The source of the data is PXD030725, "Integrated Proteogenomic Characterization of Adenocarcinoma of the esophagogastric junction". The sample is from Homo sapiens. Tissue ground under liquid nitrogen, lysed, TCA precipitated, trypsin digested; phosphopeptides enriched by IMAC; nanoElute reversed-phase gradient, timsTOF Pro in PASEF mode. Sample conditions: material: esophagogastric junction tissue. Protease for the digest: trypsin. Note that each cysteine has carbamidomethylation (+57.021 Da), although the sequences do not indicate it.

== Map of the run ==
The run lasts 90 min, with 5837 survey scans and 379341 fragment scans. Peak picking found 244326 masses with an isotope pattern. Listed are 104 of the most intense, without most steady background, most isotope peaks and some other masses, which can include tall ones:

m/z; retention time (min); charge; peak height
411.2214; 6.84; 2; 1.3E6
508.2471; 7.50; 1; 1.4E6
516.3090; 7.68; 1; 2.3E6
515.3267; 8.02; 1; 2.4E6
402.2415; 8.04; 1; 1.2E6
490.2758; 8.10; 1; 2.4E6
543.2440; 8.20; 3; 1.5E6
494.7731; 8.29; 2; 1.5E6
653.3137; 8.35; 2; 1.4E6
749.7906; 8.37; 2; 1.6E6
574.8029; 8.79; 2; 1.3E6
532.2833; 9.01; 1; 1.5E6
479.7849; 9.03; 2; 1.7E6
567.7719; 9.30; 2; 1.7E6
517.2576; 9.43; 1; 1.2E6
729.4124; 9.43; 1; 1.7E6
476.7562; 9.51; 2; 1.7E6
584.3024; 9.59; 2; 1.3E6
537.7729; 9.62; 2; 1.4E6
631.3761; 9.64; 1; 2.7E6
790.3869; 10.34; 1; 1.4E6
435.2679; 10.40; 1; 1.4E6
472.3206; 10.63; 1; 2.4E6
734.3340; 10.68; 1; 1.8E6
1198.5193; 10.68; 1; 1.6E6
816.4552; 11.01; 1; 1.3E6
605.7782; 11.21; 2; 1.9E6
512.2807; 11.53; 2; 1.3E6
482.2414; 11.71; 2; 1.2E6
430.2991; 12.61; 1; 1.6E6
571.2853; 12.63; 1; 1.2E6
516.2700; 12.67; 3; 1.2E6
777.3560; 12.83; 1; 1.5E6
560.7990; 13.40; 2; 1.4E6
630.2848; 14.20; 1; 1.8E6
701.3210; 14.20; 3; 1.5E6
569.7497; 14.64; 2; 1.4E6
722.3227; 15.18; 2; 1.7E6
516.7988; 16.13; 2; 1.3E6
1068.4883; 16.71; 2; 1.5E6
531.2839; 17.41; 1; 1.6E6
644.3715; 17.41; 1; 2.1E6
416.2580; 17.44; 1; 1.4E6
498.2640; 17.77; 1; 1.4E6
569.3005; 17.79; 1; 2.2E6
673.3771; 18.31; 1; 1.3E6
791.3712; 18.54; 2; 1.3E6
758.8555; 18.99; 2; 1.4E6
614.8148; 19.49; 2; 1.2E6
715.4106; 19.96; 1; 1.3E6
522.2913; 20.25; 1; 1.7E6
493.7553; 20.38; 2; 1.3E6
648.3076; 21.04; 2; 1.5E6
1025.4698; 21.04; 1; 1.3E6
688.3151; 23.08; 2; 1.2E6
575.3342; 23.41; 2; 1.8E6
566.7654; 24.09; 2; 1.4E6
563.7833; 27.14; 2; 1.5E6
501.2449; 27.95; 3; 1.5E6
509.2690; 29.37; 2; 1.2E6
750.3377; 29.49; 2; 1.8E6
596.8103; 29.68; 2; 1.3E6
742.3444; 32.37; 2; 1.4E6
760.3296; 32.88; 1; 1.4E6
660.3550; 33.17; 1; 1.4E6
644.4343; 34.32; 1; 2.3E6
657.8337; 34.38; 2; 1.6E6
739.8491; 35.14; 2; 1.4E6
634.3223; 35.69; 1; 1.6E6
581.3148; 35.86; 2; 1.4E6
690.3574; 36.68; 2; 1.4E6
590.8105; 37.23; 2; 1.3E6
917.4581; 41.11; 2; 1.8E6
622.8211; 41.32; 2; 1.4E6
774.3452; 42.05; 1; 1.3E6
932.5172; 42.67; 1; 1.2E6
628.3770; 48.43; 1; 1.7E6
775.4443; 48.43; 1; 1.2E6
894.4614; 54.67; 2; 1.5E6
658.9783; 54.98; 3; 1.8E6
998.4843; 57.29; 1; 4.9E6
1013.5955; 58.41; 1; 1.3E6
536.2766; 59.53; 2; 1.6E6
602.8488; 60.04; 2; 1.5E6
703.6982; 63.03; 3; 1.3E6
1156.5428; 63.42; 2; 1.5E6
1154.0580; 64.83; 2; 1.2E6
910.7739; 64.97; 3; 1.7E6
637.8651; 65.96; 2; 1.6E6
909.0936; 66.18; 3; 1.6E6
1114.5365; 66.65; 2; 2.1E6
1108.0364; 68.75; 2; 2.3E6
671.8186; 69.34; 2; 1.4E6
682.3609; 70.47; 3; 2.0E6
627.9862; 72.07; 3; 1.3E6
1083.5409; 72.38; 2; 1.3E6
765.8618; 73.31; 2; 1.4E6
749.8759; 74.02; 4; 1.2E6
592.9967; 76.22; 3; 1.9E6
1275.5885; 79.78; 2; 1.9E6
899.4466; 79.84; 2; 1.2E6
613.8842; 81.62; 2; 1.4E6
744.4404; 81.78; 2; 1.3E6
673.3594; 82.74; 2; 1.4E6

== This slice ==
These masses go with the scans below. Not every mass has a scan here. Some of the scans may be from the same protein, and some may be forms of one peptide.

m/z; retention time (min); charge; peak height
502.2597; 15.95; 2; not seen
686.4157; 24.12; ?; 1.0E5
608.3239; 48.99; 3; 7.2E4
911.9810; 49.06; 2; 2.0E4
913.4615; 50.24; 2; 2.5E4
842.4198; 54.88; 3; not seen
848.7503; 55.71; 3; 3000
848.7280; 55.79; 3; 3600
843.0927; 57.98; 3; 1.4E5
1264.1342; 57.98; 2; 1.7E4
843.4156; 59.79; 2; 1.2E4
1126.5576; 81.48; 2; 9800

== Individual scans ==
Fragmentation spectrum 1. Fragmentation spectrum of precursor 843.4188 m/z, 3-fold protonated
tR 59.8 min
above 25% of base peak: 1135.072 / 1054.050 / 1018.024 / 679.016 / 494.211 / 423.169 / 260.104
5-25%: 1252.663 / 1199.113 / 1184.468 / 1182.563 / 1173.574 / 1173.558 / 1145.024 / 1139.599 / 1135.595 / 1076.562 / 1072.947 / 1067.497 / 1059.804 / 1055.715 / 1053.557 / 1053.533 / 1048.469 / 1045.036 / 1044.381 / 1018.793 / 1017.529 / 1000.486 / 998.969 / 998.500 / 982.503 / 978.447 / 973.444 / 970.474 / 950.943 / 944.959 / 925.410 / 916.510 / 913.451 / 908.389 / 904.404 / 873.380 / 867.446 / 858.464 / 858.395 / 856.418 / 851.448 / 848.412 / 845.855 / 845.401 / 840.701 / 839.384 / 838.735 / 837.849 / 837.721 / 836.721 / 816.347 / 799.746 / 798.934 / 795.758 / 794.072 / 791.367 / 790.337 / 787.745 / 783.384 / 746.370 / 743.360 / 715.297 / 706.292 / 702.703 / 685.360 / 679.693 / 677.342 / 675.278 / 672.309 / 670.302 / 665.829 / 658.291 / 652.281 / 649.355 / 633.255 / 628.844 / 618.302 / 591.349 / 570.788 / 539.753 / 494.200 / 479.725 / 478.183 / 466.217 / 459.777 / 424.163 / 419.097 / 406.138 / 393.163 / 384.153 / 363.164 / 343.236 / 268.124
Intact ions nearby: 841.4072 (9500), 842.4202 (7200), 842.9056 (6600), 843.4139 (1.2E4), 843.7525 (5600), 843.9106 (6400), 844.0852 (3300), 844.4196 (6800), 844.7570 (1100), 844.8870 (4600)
Hits:
1. MQYAPN(+0.98)TQVEILPQGHESPIFK: 75%
2. MQYAPNTQ(+0.98)VEILPQGHESPIFK: 10%
Annotated peaks, assuming the first: 591.35 y5; 1139.60 y10; 1252.66 y11; 1018.02 y18++; 1053.56 y19++; 702.70 y19+++; 1135.07 y20++; 1199.11 y21++; 799.75 y21+++; 260.10 b2; 423.17 b3; 494.21 b4; 706.29 b6; 1045.04 y19-NH3++; 406.14 b3-NH3; 1182.56 b21-H2O++; 363.16 internal QYA; 670.30 internal PN(+0.98)TQVE

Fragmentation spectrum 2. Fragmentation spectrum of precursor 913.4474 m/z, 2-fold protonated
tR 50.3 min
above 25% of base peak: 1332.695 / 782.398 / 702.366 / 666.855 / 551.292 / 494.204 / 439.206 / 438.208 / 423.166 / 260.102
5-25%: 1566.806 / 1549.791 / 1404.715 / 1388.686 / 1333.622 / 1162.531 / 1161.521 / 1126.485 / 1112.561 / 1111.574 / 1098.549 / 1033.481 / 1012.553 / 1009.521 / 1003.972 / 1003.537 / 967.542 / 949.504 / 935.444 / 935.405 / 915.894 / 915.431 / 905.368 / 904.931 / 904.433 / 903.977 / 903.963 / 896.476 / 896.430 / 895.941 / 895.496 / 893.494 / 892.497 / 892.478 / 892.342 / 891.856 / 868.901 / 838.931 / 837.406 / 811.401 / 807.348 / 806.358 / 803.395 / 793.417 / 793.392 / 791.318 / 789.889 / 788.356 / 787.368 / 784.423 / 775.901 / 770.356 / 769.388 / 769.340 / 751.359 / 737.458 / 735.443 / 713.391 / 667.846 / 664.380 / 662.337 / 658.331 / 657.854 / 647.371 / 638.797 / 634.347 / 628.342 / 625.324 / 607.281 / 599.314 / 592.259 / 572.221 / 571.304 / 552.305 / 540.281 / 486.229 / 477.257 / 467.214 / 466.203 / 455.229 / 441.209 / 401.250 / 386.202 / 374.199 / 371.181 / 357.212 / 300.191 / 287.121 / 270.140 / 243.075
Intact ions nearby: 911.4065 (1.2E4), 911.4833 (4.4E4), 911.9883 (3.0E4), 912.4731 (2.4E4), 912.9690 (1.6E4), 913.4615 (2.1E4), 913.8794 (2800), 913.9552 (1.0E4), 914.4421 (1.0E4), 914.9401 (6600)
Hits:
1. MQYAPNTQVEILPQGH: 99%
Annotated peaks: 438.21 y4; 551.29 y5; 664.38 y6; 793.42 y7; 892.50 y8; 1332.70 y12; 666.86 y12++; 702.37 y13++; 1566.81 y14; 260.10 b2; 423.17 b3; 494.20 b4; 806.36 b7; 1033.48 b9; 1162.53 b10; 1388.69 b12; 1003.54 y9-NH3; 552.31 y10-H2O++; 657.85 y12-H2O++; 658.33 y12-NH3++; 1549.79 y14-NH3; 838.93 y15-H2O++; 243.08 b2-NH3; 904.43 precursor-H2O++; 904.93 precursor-NH3++; 441.21 internal PNTQ; 540.28 internal PNTQV; 893.49 y8 iso1

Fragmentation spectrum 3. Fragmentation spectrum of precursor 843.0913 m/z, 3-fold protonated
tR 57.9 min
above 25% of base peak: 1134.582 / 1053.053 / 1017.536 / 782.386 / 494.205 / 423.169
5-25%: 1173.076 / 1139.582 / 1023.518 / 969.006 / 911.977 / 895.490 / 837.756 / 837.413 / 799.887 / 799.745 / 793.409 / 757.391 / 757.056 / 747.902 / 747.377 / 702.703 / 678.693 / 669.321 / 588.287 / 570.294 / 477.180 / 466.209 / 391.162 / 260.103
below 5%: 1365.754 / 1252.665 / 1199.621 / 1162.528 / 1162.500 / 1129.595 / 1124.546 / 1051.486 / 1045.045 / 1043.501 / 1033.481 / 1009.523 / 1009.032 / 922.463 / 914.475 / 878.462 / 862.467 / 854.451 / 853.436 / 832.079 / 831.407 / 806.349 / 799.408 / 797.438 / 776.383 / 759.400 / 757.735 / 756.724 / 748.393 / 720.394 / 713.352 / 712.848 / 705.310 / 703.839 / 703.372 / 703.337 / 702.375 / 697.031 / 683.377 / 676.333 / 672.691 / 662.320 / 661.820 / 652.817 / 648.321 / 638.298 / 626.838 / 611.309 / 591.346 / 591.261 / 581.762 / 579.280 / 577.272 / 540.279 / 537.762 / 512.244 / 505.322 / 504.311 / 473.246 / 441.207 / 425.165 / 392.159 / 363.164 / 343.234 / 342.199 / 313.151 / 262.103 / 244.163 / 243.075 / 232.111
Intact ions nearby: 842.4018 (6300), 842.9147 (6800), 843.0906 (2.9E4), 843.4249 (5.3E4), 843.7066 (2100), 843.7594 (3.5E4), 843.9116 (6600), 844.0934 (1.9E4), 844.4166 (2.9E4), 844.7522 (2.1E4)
Compared with scan 2, this peptide measures about 701.37 Da heavier. Shared peaks include that scan's b2, b3, b4, b7, b9 and b10. Shifted by that mass, divided by the ion's charge: that scan's y4 to 1139.58 (y10 here), y5 to 1252.67 (y11 here), y6 to 1365.75 (y12 here), y12++ to 1017.54 (y18++ here), y13++ to 1053.05 (y19++ here).
Hits:
1. MQYAPNTQVEILPQGHESPIFK: 99%
Annotated peaks: 504.31 y4; 591.35 y5; 720.39 y6; 914.48 y8; 1139.58 y10; 570.29 y10++; 1252.67 y11; 626.84 y11++; 1365.75 y12; 683.38 y12++; 747.90 y13++; 797.44 y14++; 911.98 y16++; 969.01 y17++; 1017.54 y18++; 1053.05 y19++; 1134.58 y20++; 756.72 y20+++; 799.41 y21+++; 260.10 b2; 423.17 b3; 494.21 b4; 591.26 b5; 705.31 b6; 806.35 b7; 1033.48 b9; 1162.53 b10; 702.38 y6-H2O; 703.37 y6-NH3; 1009.03 y18-NH3++; 243.08 b2-NH3; 477.18 b4-NH3; 232.11 a2; 466.21 a4; 837.41 precursor-NH3+++; 313.15 internal PNT; 342.20 internal VEI; 363.16 internal QYA; 441.21 internal PNTQ; 540.28 internal PNTQV; 669.32 internal PNTQVE; 799.75 y21+++ iso1

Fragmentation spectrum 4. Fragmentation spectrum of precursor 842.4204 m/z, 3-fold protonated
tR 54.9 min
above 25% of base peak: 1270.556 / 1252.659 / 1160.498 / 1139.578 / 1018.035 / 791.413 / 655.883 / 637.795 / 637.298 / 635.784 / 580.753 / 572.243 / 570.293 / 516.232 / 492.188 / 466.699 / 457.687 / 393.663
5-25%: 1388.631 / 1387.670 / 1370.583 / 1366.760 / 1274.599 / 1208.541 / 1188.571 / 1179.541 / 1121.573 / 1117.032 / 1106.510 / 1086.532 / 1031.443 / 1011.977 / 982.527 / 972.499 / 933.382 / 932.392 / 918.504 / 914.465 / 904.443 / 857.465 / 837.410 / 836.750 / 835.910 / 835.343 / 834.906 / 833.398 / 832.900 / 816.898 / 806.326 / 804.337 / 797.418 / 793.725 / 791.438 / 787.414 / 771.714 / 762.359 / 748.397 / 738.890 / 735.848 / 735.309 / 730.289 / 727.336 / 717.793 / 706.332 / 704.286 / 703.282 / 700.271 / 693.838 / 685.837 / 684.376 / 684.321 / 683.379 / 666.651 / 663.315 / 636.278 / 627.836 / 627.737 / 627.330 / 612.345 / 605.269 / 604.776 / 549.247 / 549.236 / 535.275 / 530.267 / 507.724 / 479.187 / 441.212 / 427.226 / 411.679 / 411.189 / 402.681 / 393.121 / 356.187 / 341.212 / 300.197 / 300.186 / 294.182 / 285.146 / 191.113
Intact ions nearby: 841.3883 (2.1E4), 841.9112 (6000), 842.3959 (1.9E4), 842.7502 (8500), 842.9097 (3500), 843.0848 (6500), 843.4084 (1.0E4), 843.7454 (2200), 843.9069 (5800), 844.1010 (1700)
Hits: no reliable match

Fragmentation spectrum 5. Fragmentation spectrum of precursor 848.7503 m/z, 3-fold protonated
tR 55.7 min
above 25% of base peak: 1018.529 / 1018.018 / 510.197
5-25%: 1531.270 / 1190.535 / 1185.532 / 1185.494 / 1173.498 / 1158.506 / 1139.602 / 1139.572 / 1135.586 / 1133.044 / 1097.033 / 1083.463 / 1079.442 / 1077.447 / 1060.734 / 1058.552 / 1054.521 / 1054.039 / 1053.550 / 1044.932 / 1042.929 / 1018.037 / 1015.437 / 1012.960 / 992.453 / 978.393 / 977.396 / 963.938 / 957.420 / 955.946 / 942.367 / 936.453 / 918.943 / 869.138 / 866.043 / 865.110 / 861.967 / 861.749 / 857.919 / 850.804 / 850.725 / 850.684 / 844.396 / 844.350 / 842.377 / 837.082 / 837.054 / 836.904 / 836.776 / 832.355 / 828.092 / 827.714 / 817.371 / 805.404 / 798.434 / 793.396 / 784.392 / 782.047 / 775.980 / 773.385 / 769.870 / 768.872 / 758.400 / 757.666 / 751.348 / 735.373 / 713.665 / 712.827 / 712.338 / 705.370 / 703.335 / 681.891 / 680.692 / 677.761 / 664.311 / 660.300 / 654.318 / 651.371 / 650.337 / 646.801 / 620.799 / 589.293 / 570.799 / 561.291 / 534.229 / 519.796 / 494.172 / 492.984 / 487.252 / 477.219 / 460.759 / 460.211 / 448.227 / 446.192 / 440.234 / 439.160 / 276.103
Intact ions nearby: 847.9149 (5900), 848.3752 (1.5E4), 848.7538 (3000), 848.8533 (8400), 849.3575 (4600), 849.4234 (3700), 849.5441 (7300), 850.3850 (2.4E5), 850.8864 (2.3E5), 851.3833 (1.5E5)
Hits:
1. M(+15.99)QYAPN(+0.98)TQVEILPQGHESPIFK: 15%
2. M(+15.99)QYAPNTQ(+0.98)VEILPQGHESPIFK: 10%
Annotated peaks, assuming the first: 1139.57 y10; 1018.04 y18++; 1053.55 y19++; 276.10 b2; 439.16 b3; 510.20 b4; 561.29 y10-H2O++

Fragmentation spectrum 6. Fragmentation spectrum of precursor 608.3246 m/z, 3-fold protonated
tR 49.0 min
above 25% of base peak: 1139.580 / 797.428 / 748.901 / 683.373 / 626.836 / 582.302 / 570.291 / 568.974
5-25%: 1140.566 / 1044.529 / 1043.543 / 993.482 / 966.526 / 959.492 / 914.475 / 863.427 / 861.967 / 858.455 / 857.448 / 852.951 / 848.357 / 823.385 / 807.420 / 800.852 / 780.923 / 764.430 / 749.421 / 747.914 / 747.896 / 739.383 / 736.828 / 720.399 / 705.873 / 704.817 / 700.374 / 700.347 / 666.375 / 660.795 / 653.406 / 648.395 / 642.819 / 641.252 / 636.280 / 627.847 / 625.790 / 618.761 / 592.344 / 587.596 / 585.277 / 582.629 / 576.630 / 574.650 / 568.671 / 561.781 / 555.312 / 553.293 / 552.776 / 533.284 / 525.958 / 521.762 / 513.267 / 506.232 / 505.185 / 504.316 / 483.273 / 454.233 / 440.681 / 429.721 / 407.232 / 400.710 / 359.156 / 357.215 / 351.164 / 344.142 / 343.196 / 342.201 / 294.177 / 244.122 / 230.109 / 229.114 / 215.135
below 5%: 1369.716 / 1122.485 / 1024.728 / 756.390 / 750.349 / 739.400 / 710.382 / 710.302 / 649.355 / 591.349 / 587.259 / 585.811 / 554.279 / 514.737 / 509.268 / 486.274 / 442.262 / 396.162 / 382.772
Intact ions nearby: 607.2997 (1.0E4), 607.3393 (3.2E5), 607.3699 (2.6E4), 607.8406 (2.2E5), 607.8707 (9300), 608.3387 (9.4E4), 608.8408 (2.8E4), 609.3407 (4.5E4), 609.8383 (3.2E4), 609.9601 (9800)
Relative to scan 3, the neutral mass is about 704.30 Da lighter. Shared peaks include scan 3's y6, y8, y10, y10++, y11++, y12++, y13++ and y14++.
Hits:
1. TQVEILPQGHESPIFK: 99%
Annotated peaks: 294.18 y2; 504.32 y4; 591.35 y5; 720.40 y6; 857.45 y7; 914.48 y8; 521.76 y9++; 1139.58 y10; 570.29 y10++; 626.84 y11++; 683.37 y12++; 747.90 y13++; 797.43 y14++; 966.53 b9; 561.78 y10-NH3++; 739.38 y13-NH3++; 852.95 y15-NH3++; 553.29 b5-H2O; 554.28 b5-NH3; 666.38 b6-H2O; 764.43 b7-NH3; 700.35 b13-NH3++; 756.39 b14-H2O++; 342.20 internal VEI

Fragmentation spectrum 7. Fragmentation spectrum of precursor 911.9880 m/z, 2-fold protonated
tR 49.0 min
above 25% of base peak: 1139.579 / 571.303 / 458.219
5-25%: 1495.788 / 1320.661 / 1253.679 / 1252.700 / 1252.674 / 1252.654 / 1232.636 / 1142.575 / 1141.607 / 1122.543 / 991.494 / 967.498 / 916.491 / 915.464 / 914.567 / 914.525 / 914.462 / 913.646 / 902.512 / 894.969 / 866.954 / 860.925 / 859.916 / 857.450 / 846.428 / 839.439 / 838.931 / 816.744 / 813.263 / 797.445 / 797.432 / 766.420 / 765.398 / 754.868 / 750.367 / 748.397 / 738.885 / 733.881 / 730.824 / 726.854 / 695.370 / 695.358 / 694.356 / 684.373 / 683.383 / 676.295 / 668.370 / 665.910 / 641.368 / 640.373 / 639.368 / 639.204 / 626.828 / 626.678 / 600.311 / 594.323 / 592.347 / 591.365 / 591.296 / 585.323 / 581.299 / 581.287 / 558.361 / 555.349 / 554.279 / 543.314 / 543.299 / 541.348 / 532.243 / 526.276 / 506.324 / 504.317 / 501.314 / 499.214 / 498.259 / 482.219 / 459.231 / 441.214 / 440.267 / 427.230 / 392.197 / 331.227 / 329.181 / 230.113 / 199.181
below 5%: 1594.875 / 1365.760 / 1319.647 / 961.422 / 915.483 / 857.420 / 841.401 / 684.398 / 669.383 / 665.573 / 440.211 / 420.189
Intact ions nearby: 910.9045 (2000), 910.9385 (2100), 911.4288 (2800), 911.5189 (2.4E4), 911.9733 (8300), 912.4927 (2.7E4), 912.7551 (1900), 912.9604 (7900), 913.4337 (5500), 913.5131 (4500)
Same neutral mass as scan 6, at another charge and at about the same time. The peaks in common include scan 6's y4, y7, y8, y10, y11++, y12++ and y14++.
Hits:
1. TQVEILPQGHESPIFK: 99%
Annotated peaks: 504.32 y4; 857.45 y7; 914.46 y8; 1139.58 y10; 1252.67 y11; 626.83 y11++; 1365.76 y12; 683.38 y12++; 797.43 y14++; 230.11 b2; 329.18 b3; 458.22 b4; 571.30 b5; 684.40 b6; 1232.64 b11; 1319.65 b12; 765.40 b14++; 838.93 b15++; 839.44 y7-H2O; 1122.54 y10-NH3; 738.89 y13-H2O++; 440.21 b4-H2O; 554.28 b5-NH3; 543.30 b10-H2O++; 543.31 a5; 915.46 y8 iso1; 1320.66 b12 iso1

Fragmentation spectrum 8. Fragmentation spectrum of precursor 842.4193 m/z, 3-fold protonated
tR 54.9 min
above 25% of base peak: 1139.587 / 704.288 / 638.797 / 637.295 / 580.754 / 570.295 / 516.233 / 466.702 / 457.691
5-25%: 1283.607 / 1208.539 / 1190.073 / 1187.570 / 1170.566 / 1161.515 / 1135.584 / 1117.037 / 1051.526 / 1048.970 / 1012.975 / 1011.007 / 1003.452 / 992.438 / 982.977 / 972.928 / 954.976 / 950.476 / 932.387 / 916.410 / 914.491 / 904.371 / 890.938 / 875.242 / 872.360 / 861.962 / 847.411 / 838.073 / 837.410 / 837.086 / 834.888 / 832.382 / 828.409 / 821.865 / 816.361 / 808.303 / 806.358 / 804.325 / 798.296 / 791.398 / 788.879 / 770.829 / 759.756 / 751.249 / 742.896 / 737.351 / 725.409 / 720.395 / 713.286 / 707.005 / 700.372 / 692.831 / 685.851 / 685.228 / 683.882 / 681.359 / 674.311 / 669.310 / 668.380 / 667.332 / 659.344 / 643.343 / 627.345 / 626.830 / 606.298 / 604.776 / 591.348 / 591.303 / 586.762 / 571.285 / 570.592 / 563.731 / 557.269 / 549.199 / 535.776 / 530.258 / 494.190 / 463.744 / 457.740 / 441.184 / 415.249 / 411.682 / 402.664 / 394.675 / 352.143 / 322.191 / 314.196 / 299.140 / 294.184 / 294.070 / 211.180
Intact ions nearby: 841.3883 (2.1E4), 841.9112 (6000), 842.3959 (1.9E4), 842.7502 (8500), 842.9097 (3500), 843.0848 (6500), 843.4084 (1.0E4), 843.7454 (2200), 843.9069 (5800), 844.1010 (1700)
Hits:
1. M(+15.99)QYAPNT(-18.01)QVEILPQGHESPIFK: 30%
Annotated peaks: 294.18 y2; 591.35 y5; 720.40 y6; 914.49 y8; 457.74 y8++; 1139.59 y10; 570.30 y10++; 626.83 y11++; 804.33 b7; 932.39 b8; 1190.07 b21++

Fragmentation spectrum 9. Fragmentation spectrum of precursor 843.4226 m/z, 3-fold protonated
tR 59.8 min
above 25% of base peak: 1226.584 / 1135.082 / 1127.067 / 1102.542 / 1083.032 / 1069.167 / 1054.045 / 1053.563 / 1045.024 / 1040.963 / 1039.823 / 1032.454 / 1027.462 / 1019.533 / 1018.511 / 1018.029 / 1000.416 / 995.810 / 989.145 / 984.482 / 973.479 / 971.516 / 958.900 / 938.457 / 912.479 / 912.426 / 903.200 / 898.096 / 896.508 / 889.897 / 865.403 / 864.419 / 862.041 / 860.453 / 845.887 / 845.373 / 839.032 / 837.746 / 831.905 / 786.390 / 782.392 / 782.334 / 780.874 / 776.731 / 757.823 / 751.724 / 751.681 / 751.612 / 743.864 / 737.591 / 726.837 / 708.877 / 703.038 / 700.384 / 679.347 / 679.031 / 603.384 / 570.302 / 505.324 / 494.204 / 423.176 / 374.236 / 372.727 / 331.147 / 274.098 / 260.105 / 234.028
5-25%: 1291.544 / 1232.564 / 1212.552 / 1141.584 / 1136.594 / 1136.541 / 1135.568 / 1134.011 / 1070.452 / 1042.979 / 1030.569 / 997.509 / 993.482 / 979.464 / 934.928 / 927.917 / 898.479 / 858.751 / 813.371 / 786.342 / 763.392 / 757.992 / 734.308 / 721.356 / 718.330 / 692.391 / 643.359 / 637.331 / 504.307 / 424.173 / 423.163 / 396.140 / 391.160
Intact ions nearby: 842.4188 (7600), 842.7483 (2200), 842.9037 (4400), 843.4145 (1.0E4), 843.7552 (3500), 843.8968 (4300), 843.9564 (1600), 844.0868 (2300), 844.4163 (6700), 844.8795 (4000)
Hits:
1. MQYAPNTQ(+0.98)VEILPQGHESPIFK: 20%
2. MQYAPN(+0.98)TQVEILPQGHESPIFK: 5%
Annotated peaks, assuming the first: 570.30 y10++; 912.48 y16++; 1018.03 y18++; 1053.56 y19++; 1135.08 y20++; 260.11 b2; 423.16 b3; 494.20 b4; 1045.02 y19-NH3++; 837.75 precursor-NH3+++

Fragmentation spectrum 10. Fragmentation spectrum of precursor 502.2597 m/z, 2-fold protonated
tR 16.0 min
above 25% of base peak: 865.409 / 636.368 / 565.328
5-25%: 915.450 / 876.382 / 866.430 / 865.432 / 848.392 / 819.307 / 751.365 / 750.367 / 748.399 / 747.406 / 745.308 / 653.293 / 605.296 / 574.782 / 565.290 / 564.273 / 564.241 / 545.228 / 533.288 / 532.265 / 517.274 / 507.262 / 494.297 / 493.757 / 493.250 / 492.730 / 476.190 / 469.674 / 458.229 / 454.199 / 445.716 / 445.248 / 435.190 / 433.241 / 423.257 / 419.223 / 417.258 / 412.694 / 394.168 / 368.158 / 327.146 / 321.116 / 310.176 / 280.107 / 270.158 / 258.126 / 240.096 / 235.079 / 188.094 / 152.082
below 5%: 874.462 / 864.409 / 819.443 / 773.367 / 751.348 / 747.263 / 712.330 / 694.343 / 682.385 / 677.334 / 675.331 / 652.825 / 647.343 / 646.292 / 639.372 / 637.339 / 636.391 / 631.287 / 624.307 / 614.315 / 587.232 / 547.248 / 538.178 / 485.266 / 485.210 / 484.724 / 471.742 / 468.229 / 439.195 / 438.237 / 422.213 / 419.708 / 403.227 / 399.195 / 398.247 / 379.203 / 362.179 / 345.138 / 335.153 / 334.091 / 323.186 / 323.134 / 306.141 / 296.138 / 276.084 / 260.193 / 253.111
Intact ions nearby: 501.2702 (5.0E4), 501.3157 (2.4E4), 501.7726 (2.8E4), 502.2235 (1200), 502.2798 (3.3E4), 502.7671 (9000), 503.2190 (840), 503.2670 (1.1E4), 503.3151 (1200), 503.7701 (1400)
Hits:
1. AN(-17.03)AQAAALYK: 60%
2. ANAQ(-17.03)AAALYK: 10%
Annotated peaks, assuming the first: 310.18 y2; 423.26 y3; 494.30 y4; 565.33 y5; 636.37 y6; 240.10 b3; 368.16 b4; 439.20 b5; 694.34 b8; 747.41 y7-NH3; 915.45 y9-NH3; 458.23 y9-NH3++; 564.24 b7-NH3; 677.33 b8-NH3; 493.25 precursor-H2O++; 493.76 precursor-NH3++

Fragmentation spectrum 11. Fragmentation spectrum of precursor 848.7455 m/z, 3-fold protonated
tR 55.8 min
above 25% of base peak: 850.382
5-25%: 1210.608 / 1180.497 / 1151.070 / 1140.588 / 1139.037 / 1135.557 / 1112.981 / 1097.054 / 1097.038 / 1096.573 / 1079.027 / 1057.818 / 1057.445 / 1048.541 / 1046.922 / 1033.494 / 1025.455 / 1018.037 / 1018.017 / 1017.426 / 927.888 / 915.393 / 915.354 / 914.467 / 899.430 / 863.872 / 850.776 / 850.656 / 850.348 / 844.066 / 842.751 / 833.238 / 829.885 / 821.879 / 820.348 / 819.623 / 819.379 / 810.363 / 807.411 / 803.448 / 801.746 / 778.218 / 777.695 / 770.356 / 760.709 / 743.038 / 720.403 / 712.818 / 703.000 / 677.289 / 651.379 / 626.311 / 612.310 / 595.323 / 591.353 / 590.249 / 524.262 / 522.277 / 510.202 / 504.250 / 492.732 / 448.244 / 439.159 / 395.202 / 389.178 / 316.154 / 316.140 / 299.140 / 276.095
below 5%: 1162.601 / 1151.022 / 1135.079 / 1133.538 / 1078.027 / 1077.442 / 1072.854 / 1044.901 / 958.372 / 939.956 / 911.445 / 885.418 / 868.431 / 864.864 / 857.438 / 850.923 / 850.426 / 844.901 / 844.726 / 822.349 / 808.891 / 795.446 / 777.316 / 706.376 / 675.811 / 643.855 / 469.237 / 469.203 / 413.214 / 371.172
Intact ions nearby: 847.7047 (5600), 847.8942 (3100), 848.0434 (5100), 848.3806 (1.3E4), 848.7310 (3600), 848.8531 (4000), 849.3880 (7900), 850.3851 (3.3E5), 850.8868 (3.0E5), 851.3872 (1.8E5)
Hits:
1. M(+15.99)QYAPNTQVEILPQ(+0.98)GHESPIFK: 40%
2. M(+15.99)QYAPNTQ(+0.98)VEILPQGHESPIFK: 15%
3. M(+15.99)QYAPN(+0.98)TQVEILPQGHESPIFK: 10%
Annotated peaks, assuming the first: 591.35 y5; 720.40 y6; 857.44 y7; 914.47 y8; 1140.59 y10; 1018.04 y18++; 1135.08 y20++; 439.16 b3; 510.20 b4; 822.35 b7; 842.75 precursor-H2O+++

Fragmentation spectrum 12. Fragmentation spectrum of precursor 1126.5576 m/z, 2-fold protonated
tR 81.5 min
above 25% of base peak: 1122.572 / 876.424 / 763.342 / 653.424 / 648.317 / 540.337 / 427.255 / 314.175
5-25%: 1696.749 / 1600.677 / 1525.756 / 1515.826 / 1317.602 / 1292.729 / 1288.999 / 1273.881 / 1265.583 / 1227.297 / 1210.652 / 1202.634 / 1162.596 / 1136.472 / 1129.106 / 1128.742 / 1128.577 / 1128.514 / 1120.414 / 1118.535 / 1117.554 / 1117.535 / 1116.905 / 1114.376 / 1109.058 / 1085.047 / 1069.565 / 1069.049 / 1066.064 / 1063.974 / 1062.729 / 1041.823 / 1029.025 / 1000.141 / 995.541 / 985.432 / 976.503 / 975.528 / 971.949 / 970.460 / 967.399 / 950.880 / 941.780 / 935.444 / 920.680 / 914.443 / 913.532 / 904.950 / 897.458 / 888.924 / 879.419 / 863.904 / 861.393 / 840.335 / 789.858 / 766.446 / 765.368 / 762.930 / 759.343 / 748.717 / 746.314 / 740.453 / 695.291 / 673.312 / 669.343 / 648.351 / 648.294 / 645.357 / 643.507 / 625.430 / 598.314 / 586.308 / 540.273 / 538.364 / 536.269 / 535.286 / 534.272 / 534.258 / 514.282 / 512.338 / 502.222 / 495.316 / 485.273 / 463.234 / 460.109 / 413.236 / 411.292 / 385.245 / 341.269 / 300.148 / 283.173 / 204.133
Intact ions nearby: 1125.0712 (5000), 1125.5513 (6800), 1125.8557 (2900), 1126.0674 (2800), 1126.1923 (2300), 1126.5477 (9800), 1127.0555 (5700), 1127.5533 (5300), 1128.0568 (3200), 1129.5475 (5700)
Hits:
1. ALELLISDDCFVLDNGLCGK: 99%
Annotated peaks: 204.13 y2; 534.27 y5; 648.32 y6; 763.34 y7; 876.42 y8; 1122.57 y10; 314.18 b3; 427.26 b4; 540.34 b5; 653.42 b6; 740.45 b7; 746.31 y7-NH3; 1265.58 y11-NH3; 625.43 a6; 1117.55 precursor-H2O++

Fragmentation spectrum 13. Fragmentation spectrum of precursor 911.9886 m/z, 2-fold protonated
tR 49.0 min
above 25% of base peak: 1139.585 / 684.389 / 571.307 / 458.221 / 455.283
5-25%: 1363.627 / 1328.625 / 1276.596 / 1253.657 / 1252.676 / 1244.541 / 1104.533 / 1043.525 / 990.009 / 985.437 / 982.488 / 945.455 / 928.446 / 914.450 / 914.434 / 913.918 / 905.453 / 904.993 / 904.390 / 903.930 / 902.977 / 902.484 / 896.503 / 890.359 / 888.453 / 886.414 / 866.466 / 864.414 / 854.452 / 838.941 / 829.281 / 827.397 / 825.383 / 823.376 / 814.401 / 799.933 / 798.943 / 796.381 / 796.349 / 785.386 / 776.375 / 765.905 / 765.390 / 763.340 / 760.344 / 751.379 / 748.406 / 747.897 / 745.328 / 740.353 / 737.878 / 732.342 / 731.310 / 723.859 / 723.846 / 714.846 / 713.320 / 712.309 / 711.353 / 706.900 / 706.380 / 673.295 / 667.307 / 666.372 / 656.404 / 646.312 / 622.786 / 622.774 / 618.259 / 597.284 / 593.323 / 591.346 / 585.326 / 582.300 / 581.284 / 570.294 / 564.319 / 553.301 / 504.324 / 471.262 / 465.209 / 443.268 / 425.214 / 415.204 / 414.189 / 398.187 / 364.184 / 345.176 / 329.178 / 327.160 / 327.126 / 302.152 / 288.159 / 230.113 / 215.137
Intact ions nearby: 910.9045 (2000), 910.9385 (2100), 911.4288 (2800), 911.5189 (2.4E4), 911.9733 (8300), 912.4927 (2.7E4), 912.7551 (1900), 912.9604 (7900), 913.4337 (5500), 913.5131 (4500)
The same precursor as scan 7 and at about the same time. Recurring here: scan 7's b4, b5, b6, b14++, b15++, y4, y10 and y11.
Hits:
1. TQVEILPQGHESPIFK: 99%
Annotated peaks: 504.32 y4; 591.35 y5; 1139.59 y10; 570.29 y10++; 1252.68 y11; 747.90 y13++; 230.11 b2; 329.18 b3; 458.22 b4; 571.31 b5; 684.39 b6; 765.39 b14++; 838.94 b15++; 553.30 b5-H2O; 666.37 b6-H2O; 902.98 precursor-H2O++; 455.28 internal VEIL

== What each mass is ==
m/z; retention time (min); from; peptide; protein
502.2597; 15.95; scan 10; AN(-17.03)AQAAALYK (uncertain); CAPG, if the peptide is right
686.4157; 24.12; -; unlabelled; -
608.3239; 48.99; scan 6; TQVEILPQGHESPIFK; CAPG
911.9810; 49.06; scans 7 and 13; TQVEILPQGHESPIFK; CAPG
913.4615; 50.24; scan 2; MQYAPNTQVEILPQGH; CAPG
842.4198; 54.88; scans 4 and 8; M(+15.99)QYAPNT(-18.01)QVEILPQGHESPIFK (only a guess); CAPG, if the peptide is right
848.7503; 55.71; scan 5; M(+15.99)QYAPN(+0.98)TQVEILPQGHESPIFK (only a guess); CAPG, if the peptide is right
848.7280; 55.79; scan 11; M(+15.99)QYAPNTQVEILPQ(+0.98)GHESPIFK (only a guess); CAPG, if the peptide is right
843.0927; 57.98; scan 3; MQYAPNTQVEILPQGHESPIFK; CAPG
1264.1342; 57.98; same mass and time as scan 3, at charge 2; MQYAPNTQVEILPQGHESPIFK; CAPG
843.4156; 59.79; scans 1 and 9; MQYAPN(+0.98)TQVEILPQGHESPIFK (site uncertain); CAPG
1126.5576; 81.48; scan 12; ALELLISDDCFVLDNGLCGK; CAPG

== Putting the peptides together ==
- Scans 1, 2, 3, 6, 7, 12 and 13: 4 peptides of Macrophage-capping protein (CAPG, P40121). These scans cover residues 273-292 and 320-341 of its 348 residues. Scans 5, 8, 9, 10 and 11 may belong here too.